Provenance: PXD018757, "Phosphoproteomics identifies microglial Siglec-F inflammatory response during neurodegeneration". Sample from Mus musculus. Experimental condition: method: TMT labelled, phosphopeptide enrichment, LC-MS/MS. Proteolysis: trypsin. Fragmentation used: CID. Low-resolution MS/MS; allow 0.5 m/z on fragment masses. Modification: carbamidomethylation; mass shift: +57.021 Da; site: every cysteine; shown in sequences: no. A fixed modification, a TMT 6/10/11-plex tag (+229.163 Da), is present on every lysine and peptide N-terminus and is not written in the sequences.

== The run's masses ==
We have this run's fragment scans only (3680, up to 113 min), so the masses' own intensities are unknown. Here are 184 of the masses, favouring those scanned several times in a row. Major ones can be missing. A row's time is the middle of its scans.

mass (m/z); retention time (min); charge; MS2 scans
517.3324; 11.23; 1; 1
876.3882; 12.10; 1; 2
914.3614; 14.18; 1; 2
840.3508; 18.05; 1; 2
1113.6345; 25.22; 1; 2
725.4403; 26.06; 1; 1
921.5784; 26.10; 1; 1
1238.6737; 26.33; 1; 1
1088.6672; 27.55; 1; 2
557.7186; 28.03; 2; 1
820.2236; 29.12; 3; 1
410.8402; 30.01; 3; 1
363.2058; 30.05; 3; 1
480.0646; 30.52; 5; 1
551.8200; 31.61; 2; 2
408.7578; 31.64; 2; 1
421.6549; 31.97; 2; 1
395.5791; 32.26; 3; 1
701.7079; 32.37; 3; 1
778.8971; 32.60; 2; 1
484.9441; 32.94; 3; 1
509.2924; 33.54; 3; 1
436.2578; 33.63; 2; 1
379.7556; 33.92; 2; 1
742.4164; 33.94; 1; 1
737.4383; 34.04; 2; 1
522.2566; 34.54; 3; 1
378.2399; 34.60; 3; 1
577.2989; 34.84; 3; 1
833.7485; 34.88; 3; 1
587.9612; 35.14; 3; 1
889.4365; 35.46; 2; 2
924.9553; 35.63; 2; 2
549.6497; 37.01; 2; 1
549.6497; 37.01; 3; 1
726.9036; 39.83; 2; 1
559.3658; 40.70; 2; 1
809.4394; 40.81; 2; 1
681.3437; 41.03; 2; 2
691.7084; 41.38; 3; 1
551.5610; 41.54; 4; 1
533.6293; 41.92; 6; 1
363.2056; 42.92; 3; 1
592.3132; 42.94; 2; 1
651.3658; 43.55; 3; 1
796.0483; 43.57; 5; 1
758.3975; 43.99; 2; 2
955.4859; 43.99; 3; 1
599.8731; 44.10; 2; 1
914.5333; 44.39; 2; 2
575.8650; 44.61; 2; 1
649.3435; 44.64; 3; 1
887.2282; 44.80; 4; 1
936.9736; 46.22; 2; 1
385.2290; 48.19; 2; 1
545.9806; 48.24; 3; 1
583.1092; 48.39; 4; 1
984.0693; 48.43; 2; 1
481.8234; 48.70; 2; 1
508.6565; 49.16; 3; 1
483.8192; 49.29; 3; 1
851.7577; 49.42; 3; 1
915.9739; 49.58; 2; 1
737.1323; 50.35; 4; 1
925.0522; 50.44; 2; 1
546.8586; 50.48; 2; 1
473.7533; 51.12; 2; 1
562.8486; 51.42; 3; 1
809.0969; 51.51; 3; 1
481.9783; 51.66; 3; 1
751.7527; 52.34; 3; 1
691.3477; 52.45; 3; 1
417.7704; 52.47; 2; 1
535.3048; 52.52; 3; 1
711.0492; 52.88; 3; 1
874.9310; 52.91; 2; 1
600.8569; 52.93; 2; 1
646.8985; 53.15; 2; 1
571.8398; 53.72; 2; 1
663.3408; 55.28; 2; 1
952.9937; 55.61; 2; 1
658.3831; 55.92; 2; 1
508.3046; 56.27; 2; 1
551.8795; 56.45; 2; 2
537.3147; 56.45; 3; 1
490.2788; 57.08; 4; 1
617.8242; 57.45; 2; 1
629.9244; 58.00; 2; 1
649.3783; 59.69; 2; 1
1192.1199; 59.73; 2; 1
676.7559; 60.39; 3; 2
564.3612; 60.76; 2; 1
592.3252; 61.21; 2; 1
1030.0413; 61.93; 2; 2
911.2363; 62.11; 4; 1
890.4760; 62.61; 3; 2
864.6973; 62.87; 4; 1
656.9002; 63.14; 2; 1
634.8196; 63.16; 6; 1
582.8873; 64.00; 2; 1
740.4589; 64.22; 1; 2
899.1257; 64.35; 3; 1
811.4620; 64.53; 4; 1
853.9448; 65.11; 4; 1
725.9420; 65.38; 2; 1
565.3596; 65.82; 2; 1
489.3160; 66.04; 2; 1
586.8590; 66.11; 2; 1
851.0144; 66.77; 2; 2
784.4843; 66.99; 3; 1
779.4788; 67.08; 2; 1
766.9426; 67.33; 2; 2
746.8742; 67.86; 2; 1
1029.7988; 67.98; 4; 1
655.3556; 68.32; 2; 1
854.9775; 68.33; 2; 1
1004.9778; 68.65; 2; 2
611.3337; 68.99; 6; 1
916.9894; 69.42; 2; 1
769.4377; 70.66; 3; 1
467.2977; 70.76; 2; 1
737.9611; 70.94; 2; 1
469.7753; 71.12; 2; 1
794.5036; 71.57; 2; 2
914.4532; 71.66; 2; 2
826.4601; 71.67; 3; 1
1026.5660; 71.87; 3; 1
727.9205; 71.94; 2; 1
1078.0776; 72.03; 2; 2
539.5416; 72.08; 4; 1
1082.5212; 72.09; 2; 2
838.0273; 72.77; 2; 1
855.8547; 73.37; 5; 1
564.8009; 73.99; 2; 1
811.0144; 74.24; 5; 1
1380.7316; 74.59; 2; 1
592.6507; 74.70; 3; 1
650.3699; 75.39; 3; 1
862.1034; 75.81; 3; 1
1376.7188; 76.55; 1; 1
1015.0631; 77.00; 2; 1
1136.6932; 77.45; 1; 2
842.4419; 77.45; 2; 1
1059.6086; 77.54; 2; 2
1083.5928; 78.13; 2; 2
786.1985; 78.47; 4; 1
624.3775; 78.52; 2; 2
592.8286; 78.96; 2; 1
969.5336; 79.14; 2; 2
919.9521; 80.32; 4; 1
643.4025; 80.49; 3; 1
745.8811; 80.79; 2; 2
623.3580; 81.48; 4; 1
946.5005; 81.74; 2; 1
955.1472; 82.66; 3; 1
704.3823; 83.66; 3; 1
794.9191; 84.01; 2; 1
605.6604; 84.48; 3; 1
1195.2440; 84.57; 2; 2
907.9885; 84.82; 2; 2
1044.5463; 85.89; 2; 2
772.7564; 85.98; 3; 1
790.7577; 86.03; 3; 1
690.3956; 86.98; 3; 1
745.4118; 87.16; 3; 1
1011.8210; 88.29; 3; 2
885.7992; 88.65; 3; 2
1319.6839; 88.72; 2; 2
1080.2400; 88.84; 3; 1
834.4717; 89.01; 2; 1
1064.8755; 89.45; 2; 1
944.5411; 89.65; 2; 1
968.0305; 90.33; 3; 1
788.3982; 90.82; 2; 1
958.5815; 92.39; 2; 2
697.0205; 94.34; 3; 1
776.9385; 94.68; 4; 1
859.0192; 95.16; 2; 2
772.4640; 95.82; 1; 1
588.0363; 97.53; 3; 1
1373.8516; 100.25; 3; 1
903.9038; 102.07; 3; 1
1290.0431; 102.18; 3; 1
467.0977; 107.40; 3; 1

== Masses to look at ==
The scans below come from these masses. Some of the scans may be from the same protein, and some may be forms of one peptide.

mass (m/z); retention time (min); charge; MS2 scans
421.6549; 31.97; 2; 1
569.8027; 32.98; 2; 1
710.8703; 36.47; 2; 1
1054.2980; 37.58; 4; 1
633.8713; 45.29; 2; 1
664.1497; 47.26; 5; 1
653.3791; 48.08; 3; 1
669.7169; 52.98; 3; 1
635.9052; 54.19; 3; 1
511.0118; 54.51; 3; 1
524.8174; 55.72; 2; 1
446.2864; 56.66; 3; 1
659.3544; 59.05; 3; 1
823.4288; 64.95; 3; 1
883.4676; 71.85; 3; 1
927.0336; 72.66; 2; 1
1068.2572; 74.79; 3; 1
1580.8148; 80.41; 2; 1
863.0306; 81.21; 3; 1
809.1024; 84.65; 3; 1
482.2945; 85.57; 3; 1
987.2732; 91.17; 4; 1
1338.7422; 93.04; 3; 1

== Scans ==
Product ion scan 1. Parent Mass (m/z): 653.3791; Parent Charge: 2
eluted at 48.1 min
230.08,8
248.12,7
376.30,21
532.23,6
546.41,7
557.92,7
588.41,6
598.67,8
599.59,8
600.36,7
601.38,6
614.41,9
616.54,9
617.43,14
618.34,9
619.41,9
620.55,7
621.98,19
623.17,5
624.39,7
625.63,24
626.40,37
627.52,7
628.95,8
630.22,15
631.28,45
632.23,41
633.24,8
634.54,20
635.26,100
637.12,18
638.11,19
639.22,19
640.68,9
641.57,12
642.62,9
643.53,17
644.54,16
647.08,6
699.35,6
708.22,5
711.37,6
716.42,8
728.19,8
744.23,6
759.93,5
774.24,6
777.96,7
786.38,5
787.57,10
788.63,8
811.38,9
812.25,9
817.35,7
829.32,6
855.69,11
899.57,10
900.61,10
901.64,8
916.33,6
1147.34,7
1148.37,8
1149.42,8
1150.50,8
Interpretation: CAADLGLK (medium, 70%)
Ion assignments:
- 376.30: y1
- 546.41: y3
- 532.23: b3
- 817.35: b6
- 899.57: y7-NH3

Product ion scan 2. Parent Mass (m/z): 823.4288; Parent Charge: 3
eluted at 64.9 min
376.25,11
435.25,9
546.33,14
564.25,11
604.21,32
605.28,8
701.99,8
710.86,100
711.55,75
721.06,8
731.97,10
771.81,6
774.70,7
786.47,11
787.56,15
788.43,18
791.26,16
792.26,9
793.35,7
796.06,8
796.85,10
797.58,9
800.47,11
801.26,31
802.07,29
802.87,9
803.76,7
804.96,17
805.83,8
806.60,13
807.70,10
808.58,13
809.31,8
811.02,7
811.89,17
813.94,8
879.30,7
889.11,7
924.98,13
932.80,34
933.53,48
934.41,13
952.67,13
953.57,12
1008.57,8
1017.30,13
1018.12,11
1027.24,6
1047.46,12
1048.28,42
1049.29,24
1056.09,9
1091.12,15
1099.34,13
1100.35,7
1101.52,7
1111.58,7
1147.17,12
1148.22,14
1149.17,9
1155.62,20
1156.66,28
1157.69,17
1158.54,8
Interpretation: QMDTNNDGKLSLEEFIR (fairly high, 95%)
Ion assignments:
- 435.25: y3
- 564.25: y4
- 806.60: y6
- 710.86: y10^2
- 932.80: y14^2
- 1056.09: y16^2
- 604.21: b3
- 1048.28: b7
- 731.97: b9^2
- 1091.12: b15^2
- 546.33: y4-H2O
- 801.26: b5-H2O
- 1008.57: b14-H2O^2
- 788.43: b10^2 or y6-H2O
- 605.28: b3 iso1
- 1049.29: b7 iso1

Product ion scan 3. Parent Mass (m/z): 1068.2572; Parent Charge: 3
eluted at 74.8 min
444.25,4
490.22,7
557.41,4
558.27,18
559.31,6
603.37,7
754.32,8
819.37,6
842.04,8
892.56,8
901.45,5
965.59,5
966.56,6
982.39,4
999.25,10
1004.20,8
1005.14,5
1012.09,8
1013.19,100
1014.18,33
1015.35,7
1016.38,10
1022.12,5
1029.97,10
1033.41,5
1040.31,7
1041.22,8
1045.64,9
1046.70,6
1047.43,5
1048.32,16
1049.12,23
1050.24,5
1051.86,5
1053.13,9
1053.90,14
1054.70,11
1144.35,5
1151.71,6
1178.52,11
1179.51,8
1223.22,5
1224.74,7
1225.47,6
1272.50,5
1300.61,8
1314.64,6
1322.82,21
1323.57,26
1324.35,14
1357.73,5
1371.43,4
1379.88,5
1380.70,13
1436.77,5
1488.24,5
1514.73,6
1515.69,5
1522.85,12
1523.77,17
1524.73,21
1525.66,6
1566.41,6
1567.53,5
Interpretation: TLNPVFNEQFTFKVPYSELGGK (high, 99%)
Ion assignments:
- 490.22: y3
- 603.37: y4
- 819.37: y6
- 1178.52: y9
- 842.04: y11^2
- 892.56: y12^2
- 1029.97: y14^2
- 1151.71: y16^2
- 1225.47: y17^2
- 1323.57: y19^2
- 1380.70: y20^2
- 1436.77: y21^2
- 444.25: b2
- 558.27: b3
- 754.32: b5
- 901.45: b6
- 1272.50: b9
- 1013.19: b13^2
- 1300.61: b18^2
- 965.59: y7-NH3
- 559.31: b3 iso1
- 1179.51: y9 iso1

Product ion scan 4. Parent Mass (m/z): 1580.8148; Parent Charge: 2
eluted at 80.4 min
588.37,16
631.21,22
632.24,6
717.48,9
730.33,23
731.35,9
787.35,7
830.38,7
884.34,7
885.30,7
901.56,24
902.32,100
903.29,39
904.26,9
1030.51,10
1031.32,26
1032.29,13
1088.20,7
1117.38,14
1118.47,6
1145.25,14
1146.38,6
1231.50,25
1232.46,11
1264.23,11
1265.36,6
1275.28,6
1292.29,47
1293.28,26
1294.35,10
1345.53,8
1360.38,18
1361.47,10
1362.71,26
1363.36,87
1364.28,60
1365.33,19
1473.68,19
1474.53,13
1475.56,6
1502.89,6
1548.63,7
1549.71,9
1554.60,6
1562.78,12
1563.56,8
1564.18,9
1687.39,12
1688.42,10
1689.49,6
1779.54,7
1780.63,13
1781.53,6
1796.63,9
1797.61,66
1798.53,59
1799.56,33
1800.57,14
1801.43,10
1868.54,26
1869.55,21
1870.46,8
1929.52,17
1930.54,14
Interpretation: DATNVGDEGGFAPNILENSEALELVK (high, 99%)
Ion assignments:
- 588.37: y3
- 717.48: y4
- 830.38: y5
- 901.56: y6
- 1030.51: y7
- 1231.50: y9
- 1360.38: y10
- 1473.68: y11
- 1797.61: y14
- 631.21: b4
- 730.33: b5
- 787.35: b6
- 902.32: b7
- 1031.32: b8
- 1088.20: b9
- 1145.25: b10
- 1292.29: b11
- 1363.36: b12
- 1687.39: b15
- 1929.52: b17
- 885.30: b7-NH3
- 1275.28: b11-NH3
- 1345.53: b12-H2O
- 1117.38: y8 or a10
- 632.24: b4 iso1
- 731.35: b5 iso1
- 903.29: b7 iso1
- 1032.29: b8 iso1
- 1146.38: b10 iso1
- 1232.46: y9 iso1
- 1293.28: b11 iso1
- 1361.47: y10 iso1
- 1364.28: b12 iso1
- 1474.53: y11 iso1
- 1688.42: b15 iso1
- 1798.53: y14 iso1
- 1930.54: b17 iso1

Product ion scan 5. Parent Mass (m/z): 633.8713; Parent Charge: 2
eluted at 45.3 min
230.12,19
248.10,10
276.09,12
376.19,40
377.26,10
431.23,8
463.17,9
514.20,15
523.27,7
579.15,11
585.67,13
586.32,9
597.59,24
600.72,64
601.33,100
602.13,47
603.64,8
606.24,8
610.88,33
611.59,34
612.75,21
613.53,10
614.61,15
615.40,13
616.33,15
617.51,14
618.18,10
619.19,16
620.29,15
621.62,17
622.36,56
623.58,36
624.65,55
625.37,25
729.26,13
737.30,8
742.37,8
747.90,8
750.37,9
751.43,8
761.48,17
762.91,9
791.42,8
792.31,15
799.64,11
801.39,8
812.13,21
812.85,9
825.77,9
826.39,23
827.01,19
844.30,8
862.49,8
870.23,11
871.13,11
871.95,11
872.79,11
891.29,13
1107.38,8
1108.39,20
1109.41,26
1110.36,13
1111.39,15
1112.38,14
Interpretation: SNVDFVK (medium, 65%)
Ion assignments:
- 376.19: y1
- 622.36: y3
- 737.30: y4
- 431.23: b2
- 792.31: b5
- 891.29: b6
- 624.65: parent-H2O^2
- 377.26: y1 iso1

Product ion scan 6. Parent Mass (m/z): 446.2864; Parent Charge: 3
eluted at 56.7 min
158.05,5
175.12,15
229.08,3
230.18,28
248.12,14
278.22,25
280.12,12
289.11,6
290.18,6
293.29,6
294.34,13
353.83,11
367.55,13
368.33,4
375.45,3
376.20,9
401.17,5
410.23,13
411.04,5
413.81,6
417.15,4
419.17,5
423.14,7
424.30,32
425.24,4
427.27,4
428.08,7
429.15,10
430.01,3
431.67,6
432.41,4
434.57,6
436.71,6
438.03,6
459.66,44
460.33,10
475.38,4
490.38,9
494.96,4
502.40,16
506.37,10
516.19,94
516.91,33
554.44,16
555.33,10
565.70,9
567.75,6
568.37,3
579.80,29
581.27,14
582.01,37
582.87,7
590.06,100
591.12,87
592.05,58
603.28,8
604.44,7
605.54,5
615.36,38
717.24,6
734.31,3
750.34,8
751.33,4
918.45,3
Interpretation: KFLALMR (high, 99%)
Ion assignments:
- 175.12: y1
- 419.17: y3
- 490.38: y4
- 603.28: y5
- 750.34: y6
- 376.20: y6^2
- 294.34: b1^2
- 424.30: b3^2
- 459.66: b4^2
- 516.19: b5^2
- 582.01: b6^2
- 158.05: y1-NH3
- 289.11: y2-NH3
- 751.33: y6 iso1

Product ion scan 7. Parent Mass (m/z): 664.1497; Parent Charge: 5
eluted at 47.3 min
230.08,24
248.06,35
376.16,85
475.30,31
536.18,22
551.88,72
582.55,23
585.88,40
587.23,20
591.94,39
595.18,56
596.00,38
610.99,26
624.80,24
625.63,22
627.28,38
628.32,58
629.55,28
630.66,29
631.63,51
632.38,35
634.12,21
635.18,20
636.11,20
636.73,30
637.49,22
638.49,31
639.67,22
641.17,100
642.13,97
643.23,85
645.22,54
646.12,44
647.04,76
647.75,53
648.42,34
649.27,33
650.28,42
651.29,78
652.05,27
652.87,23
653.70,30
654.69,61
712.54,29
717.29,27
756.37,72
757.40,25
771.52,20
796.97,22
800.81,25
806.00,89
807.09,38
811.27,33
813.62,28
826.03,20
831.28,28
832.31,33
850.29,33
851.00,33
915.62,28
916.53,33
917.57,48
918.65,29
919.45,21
Interpretation: none found

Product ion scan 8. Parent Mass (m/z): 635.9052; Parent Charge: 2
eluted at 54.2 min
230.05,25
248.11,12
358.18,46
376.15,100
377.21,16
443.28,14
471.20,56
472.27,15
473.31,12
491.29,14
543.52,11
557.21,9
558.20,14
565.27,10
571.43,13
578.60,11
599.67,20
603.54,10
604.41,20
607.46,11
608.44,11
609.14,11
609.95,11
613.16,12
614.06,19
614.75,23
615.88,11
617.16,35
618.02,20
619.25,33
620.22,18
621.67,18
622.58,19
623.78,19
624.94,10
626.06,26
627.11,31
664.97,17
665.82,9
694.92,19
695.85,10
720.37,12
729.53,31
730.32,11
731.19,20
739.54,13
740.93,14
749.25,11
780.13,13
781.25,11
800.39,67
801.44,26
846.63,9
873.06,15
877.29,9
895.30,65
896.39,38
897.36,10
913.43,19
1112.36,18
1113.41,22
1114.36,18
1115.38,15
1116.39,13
Interpretation: QLPVLDK (medium, 65%)
Ion assignments:
- 376.15: y1
- 491.29: y2
- 604.41: y3
- 800.39: y5
- 913.43: y6
- 358.18: b1
- 471.20: b2
- 895.30: b6
- 443.28: a2
- 627.11: parent-H2O^2
- 377.21: y1 iso1
- 472.27: b2 iso1
- 801.44: y5 iso1
- 896.39: b6 iso1

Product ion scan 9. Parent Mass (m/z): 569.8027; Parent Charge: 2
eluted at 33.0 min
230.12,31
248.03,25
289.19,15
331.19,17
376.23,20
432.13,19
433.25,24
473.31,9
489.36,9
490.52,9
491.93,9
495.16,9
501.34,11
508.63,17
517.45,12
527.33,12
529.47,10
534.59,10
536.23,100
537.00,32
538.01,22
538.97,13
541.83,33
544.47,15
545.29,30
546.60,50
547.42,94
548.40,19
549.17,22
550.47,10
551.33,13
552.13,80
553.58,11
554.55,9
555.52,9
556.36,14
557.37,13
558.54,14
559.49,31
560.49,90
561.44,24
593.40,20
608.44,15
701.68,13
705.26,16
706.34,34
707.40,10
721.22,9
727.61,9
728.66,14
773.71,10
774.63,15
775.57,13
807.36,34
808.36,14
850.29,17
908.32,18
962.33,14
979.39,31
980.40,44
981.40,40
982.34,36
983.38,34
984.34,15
Interpretation: TGTLTM(ox)NR (very low, 30%)
Ion assignments:
- 289.19: y2
- 376.23: y6^2
- 331.19: b1
- 489.36: b3
- 850.29: b6
- 560.49: parent-H2O^2

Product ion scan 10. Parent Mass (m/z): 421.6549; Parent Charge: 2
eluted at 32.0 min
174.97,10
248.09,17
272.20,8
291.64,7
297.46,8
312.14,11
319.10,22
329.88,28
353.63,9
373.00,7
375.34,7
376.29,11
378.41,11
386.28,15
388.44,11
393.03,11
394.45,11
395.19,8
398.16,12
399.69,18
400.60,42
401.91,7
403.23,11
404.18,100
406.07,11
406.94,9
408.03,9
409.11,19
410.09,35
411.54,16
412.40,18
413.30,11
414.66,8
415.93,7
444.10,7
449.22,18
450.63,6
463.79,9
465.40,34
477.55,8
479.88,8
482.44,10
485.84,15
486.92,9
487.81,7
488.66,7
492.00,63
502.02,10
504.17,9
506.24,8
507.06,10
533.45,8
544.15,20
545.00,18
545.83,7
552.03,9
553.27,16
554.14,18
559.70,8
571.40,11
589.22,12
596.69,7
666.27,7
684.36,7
Interpretation: not identified

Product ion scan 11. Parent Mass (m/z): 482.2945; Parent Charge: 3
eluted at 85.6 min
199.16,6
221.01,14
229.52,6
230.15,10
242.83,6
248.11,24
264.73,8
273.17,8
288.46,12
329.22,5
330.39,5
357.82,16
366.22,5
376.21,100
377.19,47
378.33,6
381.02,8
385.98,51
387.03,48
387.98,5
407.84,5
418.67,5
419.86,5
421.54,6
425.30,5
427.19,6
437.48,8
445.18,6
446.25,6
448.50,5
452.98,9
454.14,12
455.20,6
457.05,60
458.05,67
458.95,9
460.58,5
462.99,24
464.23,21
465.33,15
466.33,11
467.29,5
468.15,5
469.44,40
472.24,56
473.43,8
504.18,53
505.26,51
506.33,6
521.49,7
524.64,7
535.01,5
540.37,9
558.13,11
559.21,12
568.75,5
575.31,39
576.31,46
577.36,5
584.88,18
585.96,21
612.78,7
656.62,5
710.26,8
Interpretation: TSSPLGPLSK (low, 60%)
Ion assignments:
- 376.21: y1
- 576.31: y3
- 559.21: y3-NH3
- 577.36: y3 iso1

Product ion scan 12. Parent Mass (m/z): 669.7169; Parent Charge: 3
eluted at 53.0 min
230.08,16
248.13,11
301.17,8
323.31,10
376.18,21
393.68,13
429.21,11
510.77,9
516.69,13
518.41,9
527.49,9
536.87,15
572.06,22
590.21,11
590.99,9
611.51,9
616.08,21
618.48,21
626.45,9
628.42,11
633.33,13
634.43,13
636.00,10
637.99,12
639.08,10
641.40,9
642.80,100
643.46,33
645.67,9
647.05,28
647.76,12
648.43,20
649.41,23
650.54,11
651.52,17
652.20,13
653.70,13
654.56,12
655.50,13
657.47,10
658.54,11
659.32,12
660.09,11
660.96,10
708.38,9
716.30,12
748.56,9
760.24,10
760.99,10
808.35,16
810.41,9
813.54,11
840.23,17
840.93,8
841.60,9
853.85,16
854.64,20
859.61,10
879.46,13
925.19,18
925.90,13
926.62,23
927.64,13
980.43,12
Interpretation: APSMVAAAVTYSKPR (medium, 75%)
Ion assignments:
- 716.30: y4
- 879.46: y5
- 980.43: y6
- 647.05: y10^2
- 301.17: b1
- 429.21: b7^2
- 611.51: y9^2 or y3-H2O

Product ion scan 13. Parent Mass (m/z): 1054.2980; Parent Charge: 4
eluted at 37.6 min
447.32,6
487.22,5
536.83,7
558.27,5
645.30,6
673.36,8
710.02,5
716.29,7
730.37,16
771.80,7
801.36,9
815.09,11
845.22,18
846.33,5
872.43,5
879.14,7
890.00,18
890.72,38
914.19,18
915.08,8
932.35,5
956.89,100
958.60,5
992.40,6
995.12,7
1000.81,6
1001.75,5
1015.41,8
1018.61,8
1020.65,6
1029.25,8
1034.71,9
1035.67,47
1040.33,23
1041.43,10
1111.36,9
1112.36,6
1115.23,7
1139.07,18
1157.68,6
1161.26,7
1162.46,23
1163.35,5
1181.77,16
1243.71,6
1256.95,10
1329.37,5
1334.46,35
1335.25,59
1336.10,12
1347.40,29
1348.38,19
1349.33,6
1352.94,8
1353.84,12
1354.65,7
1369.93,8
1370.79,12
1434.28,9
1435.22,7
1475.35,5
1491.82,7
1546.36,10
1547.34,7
Interpretation: AGEASAESTGAADGAAPEEGEAKKTEAPAAAGPEAK (high, 99%)
Ion assignments:
- 447.32: y2
- 673.36: y4
- 730.37: y5
- 801.36: y6
- 872.43: y7
- 1040.33: y9
- 1111.36: y10
- 1334.46: y20^2
- 890.00: y20^3
- 1434.28: y23^2
- 956.89: y23^3
- 1491.82: y24^2
- 487.22: b3
- 645.30: b5
- 716.29: b6
- 845.22: b7
- 932.35: b8
- 1161.26: b11
- 1347.40: b13
- 1475.35: b15
- 1546.36: b16
- 1162.46: b31^3
- 914.19: b8-H2O
- 1015.41: b9-H2O
- 1329.37: b13-H2O
- 1035.67: b21-H2O^2 or b26^3
- 846.33: b7 iso1
- 915.08: b8-H2O iso1
- 1041.43: y9 iso1
- 1112.36: y10 iso1
- 1348.38: b13 iso1
- 1547.34: b16 iso1

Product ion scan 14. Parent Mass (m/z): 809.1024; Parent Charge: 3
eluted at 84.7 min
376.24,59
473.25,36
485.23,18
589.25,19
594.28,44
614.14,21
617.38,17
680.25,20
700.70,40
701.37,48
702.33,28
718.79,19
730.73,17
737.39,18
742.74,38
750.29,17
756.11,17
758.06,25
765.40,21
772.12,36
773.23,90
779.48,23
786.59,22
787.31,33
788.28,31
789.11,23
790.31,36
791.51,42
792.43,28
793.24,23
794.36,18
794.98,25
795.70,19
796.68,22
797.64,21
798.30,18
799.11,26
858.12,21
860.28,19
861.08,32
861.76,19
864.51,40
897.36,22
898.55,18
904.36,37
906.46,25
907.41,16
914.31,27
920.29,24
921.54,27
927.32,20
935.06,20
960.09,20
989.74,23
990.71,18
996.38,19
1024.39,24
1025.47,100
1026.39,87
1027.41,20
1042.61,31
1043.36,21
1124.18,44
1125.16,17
Interpretation: SLPASLVEPDFVMTDFAK (low, 60%)
Ion assignments:
- 376.24: y1
- 594.28: y3
- 700.70: y10^2
- 914.31: y14^2
- 798.30: b6
- 897.36: b7
- 742.74: b12^2
- 1025.47: b17^2

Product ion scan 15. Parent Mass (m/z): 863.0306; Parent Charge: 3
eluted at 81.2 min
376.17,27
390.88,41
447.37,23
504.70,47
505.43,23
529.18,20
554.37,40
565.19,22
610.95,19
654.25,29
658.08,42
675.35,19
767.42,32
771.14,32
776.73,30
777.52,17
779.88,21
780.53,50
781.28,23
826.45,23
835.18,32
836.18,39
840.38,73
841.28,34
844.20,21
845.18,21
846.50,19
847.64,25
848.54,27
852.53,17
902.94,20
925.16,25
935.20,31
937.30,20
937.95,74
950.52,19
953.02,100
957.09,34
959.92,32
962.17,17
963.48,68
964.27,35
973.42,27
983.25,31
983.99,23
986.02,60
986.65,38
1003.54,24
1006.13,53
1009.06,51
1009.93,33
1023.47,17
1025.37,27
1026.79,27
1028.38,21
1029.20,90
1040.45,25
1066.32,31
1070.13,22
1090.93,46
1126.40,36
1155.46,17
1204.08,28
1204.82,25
Interpretation: not identified

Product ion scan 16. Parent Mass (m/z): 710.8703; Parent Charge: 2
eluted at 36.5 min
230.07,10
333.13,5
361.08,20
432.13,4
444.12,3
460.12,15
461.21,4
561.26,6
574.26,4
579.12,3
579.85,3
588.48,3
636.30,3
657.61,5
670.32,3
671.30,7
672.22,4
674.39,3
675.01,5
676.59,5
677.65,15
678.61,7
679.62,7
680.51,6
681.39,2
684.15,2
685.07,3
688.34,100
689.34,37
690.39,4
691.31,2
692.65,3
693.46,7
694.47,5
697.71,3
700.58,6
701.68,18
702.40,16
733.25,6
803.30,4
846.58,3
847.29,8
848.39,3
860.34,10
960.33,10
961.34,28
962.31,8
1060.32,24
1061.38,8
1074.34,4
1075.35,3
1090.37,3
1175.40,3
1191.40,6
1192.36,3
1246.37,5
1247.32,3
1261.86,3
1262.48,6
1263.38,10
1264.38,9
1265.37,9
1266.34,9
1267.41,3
Interpretation: MVTGDNINTAR (high, 99%)
Ion assignments:
- 574.26: y5
- 688.34: y6
- 803.30: y7
- 860.34: y8
- 961.34: y9
- 1060.32: y10
- 361.08: b1
- 460.12: b2
- 561.26: b3
- 733.25: b5
- 847.29: b6
- 960.33: b7
- 1074.34: b8
- 1175.40: b9
- 1246.37: b10
- 444.12: y4-NH3
- 670.32: y6-H2O
- 671.30: y6-NH3
- 333.13: a1
- 432.13: a2
- 701.68: parent-H2O^2
- 689.34: y6 iso1
- 848.39: b6 iso1
- 962.31: y9 iso1
- 1061.38: y10 iso1
- 1075.35: b8 iso1
- 1247.32: b10 iso1

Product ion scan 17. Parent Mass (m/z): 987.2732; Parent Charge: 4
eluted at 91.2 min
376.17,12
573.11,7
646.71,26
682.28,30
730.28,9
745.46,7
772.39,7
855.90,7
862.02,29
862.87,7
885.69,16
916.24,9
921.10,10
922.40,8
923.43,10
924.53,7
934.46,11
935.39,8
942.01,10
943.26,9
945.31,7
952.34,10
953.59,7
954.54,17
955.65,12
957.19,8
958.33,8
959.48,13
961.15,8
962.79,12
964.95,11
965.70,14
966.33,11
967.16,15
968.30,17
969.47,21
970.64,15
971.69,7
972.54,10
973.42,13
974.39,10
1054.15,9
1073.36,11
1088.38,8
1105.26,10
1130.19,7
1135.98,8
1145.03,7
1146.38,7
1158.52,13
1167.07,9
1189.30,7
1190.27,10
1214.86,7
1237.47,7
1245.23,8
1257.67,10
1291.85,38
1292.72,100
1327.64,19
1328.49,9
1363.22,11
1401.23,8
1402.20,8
Interpretation: DATNVGDEGGFAPNILENSEALELVKEAIDK (fairly high, 90%)
Ion assignments:
- 376.17: y1
- 1130.19: y16^2
- 1291.85: y19^2
- 862.02: y19^3
- 1327.64: y20^2
- 885.69: y20^3
- 1401.23: y21^2
- 953.59: y22^3
- 972.54: y23^3
- 1054.15: y25^3
- 730.28: b5
- 1088.38: b9
- 682.28: b12^2
- 965.70: b17^2

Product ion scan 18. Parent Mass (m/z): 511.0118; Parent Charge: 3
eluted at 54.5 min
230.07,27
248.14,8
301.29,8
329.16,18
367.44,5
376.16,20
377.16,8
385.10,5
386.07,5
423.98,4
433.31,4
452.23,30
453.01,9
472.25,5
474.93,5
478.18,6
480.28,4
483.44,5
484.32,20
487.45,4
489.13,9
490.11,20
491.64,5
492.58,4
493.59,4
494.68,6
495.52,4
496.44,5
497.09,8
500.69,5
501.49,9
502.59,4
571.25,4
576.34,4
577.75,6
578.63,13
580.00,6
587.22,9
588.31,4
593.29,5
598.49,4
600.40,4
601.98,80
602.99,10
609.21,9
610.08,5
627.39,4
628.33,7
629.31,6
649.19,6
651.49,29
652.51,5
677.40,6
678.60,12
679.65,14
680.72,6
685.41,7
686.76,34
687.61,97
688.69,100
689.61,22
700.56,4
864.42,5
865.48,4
Interpretation: VWIGIKK (medium, 65%)
Ion assignments:
- 376.16: y1
- 452.23: y4^2
- 601.98: y6^2
- 329.16: b1
- 628.33: b3
- 685.41: b4
- 578.63: b6^2
- 301.29: a1
- 600.40: a3

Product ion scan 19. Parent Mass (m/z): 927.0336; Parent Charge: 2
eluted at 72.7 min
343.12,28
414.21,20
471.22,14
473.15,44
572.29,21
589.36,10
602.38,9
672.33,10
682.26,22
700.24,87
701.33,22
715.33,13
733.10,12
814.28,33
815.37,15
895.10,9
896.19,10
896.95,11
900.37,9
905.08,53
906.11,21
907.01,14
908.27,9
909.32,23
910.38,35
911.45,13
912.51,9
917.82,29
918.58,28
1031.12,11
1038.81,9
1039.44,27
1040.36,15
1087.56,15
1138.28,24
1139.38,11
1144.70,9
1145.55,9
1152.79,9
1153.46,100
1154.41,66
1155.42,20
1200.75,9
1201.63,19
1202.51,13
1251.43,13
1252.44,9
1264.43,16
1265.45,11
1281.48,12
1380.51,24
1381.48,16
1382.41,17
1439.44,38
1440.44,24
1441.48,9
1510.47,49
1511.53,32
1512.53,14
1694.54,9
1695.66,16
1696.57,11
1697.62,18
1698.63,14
Interpretation: LAGTQPLEVLEAVQR (high, 99%)
Ion assignments:
- 473.15: y4
- 715.33: y6
- 814.28: y7
- 1153.46: y10
- 1281.48: y11
- 1439.44: y13
- 1510.47: y14
- 343.12: b1
- 414.21: b2
- 471.22: b3
- 572.29: b4
- 700.24: b5
- 910.38: b7
- 1039.44: b8
- 1380.51: b11
- 682.26: b5-H2O
- 672.33: a5
- 917.82: parent-H2O^2
- 701.33: b5 iso1
- 815.37: y7 iso1
- 911.45: b7 iso1
- 1040.36: b8 iso1
- 1154.41: y10 iso1
- 1381.48: b11 iso1
- 1440.44: y13 iso1
- 1511.53: y14 iso1

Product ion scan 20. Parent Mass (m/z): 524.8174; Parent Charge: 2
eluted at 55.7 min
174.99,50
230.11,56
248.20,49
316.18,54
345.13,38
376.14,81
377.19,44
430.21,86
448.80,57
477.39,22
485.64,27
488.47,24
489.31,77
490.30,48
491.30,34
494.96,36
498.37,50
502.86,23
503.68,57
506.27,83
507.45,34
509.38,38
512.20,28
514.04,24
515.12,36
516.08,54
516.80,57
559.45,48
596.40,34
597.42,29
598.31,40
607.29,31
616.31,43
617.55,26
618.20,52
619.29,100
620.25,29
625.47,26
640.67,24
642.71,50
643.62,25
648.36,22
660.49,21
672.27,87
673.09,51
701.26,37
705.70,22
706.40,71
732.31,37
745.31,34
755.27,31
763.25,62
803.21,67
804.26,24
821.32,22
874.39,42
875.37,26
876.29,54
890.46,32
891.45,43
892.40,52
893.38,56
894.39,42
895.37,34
Interpretation: FIEIAAR (fairly high, 85%)
Ion assignments:
- 174.99: y1
- 430.21: y4
- 672.27: y6
- 619.29: b3
- 732.31: b4
- 874.39: b6
- 516.08: parent-H2O^2
- 620.25: b3 iso1
- 875.37: b6 iso1

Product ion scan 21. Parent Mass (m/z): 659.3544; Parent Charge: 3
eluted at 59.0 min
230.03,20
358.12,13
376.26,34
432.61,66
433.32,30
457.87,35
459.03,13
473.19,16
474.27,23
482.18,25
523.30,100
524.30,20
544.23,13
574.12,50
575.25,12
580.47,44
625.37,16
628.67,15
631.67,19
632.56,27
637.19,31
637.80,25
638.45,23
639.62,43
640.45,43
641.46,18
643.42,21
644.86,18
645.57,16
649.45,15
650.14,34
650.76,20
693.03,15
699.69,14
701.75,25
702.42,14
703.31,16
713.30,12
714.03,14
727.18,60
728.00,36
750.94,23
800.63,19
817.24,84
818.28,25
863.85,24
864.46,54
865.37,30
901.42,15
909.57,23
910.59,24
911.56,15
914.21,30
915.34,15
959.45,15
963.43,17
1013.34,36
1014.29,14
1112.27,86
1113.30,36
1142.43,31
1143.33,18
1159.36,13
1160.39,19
Interpretation: no reliable match

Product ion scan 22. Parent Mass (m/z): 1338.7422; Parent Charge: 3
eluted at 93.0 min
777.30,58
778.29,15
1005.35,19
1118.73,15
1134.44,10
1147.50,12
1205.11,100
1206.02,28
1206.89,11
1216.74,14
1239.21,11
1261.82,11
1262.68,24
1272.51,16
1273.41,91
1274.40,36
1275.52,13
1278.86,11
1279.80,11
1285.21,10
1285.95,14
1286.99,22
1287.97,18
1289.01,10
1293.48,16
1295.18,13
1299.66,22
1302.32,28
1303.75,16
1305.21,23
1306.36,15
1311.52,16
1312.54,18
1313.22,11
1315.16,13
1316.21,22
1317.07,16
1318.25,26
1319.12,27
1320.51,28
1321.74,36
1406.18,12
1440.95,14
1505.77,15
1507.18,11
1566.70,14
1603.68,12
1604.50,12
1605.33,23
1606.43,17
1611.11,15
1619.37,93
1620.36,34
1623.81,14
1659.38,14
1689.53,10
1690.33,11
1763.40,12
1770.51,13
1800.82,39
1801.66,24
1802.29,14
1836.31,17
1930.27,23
Interpretation: IAPALISSGISVVEQEKLDNLMLELDGTENK (fairly high, 90%)
Ion assignments:
- 777.30: y5
- 1005.35: y7
- 1134.44: y8
- 1800.82: y29^2
- 1205.11: b19^2
- 1262.68: b20^2
- 1319.12: b21^2
- 1440.95: b23^2
- 1505.77: b24^2
- 1619.37: b26^2
- 1763.40: b29^2
- 1689.53: b28-H2O^2
- 778.29: y5 iso1

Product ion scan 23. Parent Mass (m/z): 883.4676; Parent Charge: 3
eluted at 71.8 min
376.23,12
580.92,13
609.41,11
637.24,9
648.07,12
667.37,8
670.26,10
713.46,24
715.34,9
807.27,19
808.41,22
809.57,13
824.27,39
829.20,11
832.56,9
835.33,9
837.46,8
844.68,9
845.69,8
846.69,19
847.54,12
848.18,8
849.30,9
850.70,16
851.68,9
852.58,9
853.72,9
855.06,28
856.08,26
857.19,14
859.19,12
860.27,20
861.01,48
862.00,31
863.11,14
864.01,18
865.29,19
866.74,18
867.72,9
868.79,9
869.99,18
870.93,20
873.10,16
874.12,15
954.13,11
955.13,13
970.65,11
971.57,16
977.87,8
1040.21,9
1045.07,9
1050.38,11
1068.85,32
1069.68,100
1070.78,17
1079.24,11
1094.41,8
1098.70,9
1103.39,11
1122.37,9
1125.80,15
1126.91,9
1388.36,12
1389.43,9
Interpretation: not identified

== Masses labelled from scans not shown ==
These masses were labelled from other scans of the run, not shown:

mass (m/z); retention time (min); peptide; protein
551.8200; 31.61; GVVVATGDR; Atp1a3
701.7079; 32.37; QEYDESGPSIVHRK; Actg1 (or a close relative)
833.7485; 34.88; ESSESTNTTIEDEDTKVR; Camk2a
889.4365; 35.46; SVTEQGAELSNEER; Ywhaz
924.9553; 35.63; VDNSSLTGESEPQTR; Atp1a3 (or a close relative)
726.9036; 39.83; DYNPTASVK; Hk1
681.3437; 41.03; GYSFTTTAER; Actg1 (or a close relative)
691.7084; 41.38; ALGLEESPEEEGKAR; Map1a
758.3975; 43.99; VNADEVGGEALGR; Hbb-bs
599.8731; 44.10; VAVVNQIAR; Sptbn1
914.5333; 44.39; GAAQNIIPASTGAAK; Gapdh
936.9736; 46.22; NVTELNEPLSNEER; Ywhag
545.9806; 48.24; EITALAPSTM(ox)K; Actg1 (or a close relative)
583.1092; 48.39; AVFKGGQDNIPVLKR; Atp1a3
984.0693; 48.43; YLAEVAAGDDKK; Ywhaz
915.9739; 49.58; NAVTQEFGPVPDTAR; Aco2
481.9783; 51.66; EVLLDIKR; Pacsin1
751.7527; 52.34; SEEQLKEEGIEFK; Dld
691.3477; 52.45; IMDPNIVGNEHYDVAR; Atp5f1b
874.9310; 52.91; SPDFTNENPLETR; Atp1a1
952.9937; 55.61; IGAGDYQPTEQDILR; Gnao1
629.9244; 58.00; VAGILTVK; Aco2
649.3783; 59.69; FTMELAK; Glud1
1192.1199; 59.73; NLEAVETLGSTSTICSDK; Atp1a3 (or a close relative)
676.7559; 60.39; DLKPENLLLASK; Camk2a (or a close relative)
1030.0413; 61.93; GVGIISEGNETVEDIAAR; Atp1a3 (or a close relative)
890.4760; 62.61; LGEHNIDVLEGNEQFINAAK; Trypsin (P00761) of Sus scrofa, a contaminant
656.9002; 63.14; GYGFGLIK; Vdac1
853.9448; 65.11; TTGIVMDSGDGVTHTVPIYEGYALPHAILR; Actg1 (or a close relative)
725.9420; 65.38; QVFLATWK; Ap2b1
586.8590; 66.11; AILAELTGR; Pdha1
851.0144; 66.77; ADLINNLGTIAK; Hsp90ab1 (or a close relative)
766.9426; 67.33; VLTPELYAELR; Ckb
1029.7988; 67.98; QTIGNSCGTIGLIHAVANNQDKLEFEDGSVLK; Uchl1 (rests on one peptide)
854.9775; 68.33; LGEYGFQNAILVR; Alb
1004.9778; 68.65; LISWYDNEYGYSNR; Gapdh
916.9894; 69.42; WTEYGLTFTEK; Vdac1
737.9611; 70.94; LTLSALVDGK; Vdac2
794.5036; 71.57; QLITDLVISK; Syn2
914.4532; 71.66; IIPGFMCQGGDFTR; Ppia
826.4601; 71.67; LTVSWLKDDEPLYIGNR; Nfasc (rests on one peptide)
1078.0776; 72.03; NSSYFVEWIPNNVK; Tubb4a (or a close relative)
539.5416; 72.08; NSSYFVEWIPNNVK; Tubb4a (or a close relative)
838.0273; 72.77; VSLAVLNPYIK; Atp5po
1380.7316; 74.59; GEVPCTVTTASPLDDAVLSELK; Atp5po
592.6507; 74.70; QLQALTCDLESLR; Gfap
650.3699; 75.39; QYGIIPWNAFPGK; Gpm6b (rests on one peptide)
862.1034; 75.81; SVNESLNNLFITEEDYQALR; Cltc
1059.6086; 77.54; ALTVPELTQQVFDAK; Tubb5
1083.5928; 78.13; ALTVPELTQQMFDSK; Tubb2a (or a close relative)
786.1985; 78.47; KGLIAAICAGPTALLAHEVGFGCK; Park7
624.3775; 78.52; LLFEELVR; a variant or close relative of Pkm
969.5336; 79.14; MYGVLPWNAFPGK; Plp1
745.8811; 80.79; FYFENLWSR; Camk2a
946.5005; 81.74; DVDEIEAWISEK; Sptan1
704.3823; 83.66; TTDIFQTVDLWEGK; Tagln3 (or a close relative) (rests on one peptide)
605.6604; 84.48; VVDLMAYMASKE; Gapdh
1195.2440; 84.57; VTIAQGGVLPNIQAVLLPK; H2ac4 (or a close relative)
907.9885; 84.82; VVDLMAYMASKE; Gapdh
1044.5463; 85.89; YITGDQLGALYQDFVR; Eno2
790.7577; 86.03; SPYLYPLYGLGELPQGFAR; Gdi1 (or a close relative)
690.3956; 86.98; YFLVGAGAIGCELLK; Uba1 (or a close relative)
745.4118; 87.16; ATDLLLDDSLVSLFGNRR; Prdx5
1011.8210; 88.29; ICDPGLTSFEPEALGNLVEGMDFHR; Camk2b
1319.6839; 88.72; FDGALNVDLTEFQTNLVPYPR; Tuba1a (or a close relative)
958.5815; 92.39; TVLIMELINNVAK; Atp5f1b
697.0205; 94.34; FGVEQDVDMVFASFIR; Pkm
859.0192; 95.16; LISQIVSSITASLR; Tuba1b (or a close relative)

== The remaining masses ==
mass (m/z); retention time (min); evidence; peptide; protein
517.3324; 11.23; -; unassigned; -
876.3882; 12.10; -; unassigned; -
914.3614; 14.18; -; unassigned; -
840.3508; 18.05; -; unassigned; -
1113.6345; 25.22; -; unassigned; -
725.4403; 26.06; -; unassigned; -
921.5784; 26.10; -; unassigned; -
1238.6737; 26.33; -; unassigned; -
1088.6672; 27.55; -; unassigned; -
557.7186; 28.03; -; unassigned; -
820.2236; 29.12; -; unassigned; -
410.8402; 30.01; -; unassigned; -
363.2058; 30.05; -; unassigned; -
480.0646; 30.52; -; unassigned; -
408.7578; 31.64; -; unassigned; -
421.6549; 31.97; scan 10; unassigned; -
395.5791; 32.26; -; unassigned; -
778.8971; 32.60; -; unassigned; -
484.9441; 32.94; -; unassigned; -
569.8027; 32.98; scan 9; TGTLTM(ox)NR (only a guess); Atp2b1 (or a close relative), if the peptide is right
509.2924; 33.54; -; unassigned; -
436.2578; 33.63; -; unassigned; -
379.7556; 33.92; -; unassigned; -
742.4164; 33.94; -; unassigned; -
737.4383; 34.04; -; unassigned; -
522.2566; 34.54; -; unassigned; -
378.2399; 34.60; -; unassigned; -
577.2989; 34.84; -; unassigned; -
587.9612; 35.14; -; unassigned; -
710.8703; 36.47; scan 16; MVTGDNINTAR; Atp2b1 (or a close relative)
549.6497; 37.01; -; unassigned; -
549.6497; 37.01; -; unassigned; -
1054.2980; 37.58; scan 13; AGEASAESTGAADGAAPEEGEAKKTEAPAAAGPEAK; Basp1
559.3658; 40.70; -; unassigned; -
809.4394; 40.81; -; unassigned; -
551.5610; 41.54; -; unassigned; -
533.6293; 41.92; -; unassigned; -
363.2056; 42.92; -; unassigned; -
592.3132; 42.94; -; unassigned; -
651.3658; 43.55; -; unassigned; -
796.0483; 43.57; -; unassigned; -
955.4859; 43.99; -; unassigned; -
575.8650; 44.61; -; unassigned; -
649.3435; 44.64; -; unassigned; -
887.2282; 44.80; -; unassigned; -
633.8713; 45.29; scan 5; SNVDFVK (uncertain); Hspa12a, if the peptide is right
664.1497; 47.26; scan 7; unassigned; -
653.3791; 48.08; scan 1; CAADLGLK (uncertain); Hint1, if the peptide is right
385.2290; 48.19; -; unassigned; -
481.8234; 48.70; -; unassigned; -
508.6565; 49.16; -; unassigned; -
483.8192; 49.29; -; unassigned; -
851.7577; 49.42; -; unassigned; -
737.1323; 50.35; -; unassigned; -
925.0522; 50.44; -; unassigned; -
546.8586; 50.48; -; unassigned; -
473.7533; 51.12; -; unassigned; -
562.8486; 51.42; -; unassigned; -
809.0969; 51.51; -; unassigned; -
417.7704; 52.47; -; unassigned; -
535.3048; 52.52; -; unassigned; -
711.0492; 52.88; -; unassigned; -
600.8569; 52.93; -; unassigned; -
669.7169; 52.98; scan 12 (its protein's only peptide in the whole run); APSMVAAAVTYSKPR (uncertain); Atp5mg, if the peptide is right (rests on one peptide)
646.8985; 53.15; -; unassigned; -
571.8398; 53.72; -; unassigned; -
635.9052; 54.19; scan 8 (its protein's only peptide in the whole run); QLPVLDK (uncertain); Map1lc3a (or a close relative), if the peptide is right (rests on one peptide)
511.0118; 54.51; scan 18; VWIGIKK (uncertain); Nsf, if the peptide is right
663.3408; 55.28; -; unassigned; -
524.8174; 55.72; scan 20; FIEIAAR; Hnrnpu
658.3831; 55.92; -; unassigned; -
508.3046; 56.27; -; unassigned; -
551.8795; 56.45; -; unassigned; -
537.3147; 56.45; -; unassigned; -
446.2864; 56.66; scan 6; KFLALMR; Nsf
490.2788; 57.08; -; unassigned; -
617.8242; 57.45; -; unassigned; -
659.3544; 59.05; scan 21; unassigned; -
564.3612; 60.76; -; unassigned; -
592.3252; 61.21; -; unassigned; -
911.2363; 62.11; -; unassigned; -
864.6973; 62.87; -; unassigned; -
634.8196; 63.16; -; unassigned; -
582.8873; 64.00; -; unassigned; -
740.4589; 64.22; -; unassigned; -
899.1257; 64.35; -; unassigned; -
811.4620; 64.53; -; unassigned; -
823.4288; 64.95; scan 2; QMDTNNDGKLSLEEFIR; Hpca
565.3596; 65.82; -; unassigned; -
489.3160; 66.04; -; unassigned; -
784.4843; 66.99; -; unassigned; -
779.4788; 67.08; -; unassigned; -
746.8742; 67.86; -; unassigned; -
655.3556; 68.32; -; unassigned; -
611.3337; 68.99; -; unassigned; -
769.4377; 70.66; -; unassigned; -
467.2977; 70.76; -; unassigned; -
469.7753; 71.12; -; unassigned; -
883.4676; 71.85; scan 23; unassigned; -
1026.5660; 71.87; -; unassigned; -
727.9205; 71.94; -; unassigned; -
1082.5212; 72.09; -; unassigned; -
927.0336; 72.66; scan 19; LAGTQPLEVLEAVQR; Uba1
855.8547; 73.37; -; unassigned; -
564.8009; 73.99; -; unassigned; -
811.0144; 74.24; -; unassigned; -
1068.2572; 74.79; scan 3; TLNPVFNEQFTFKVPYSELGGK; Syt1
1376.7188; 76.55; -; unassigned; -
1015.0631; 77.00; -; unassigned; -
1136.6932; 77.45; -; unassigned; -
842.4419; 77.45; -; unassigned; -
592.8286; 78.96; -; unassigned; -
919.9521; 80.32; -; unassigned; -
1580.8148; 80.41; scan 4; DATNVGDEGGFAPNILENSEALELVK; Eno2
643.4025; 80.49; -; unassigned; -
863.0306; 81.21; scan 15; unassigned; -
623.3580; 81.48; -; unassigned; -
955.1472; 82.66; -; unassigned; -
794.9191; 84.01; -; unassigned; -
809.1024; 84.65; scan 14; SLPASLVEPDFVMTDFAK (uncertain); Uba1, if the peptide is right
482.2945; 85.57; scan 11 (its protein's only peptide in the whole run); TSSPLGPLSK (uncertain); Thsd1, if the peptide is right (rests on one peptide)
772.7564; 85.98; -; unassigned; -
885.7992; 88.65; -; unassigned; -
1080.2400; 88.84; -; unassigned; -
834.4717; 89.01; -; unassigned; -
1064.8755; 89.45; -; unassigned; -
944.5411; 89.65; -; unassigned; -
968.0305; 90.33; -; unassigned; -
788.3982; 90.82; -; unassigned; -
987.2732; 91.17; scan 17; DATNVGDEGGFAPNILENSEALELVKEAIDK; Eno2
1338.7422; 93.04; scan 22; IAPALISSGISVVEQEKLDNLMLELDGTENK; Eno2
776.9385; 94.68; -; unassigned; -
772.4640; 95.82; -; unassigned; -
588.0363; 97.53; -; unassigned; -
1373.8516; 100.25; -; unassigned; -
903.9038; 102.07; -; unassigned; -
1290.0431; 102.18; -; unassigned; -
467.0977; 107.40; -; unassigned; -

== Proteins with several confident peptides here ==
- Scans 4, 17 and 22: 3 peptides of Gamma-enolase (Eno2, P17183). These scans cover residues 73-103 and 203-233 of its 434 residues.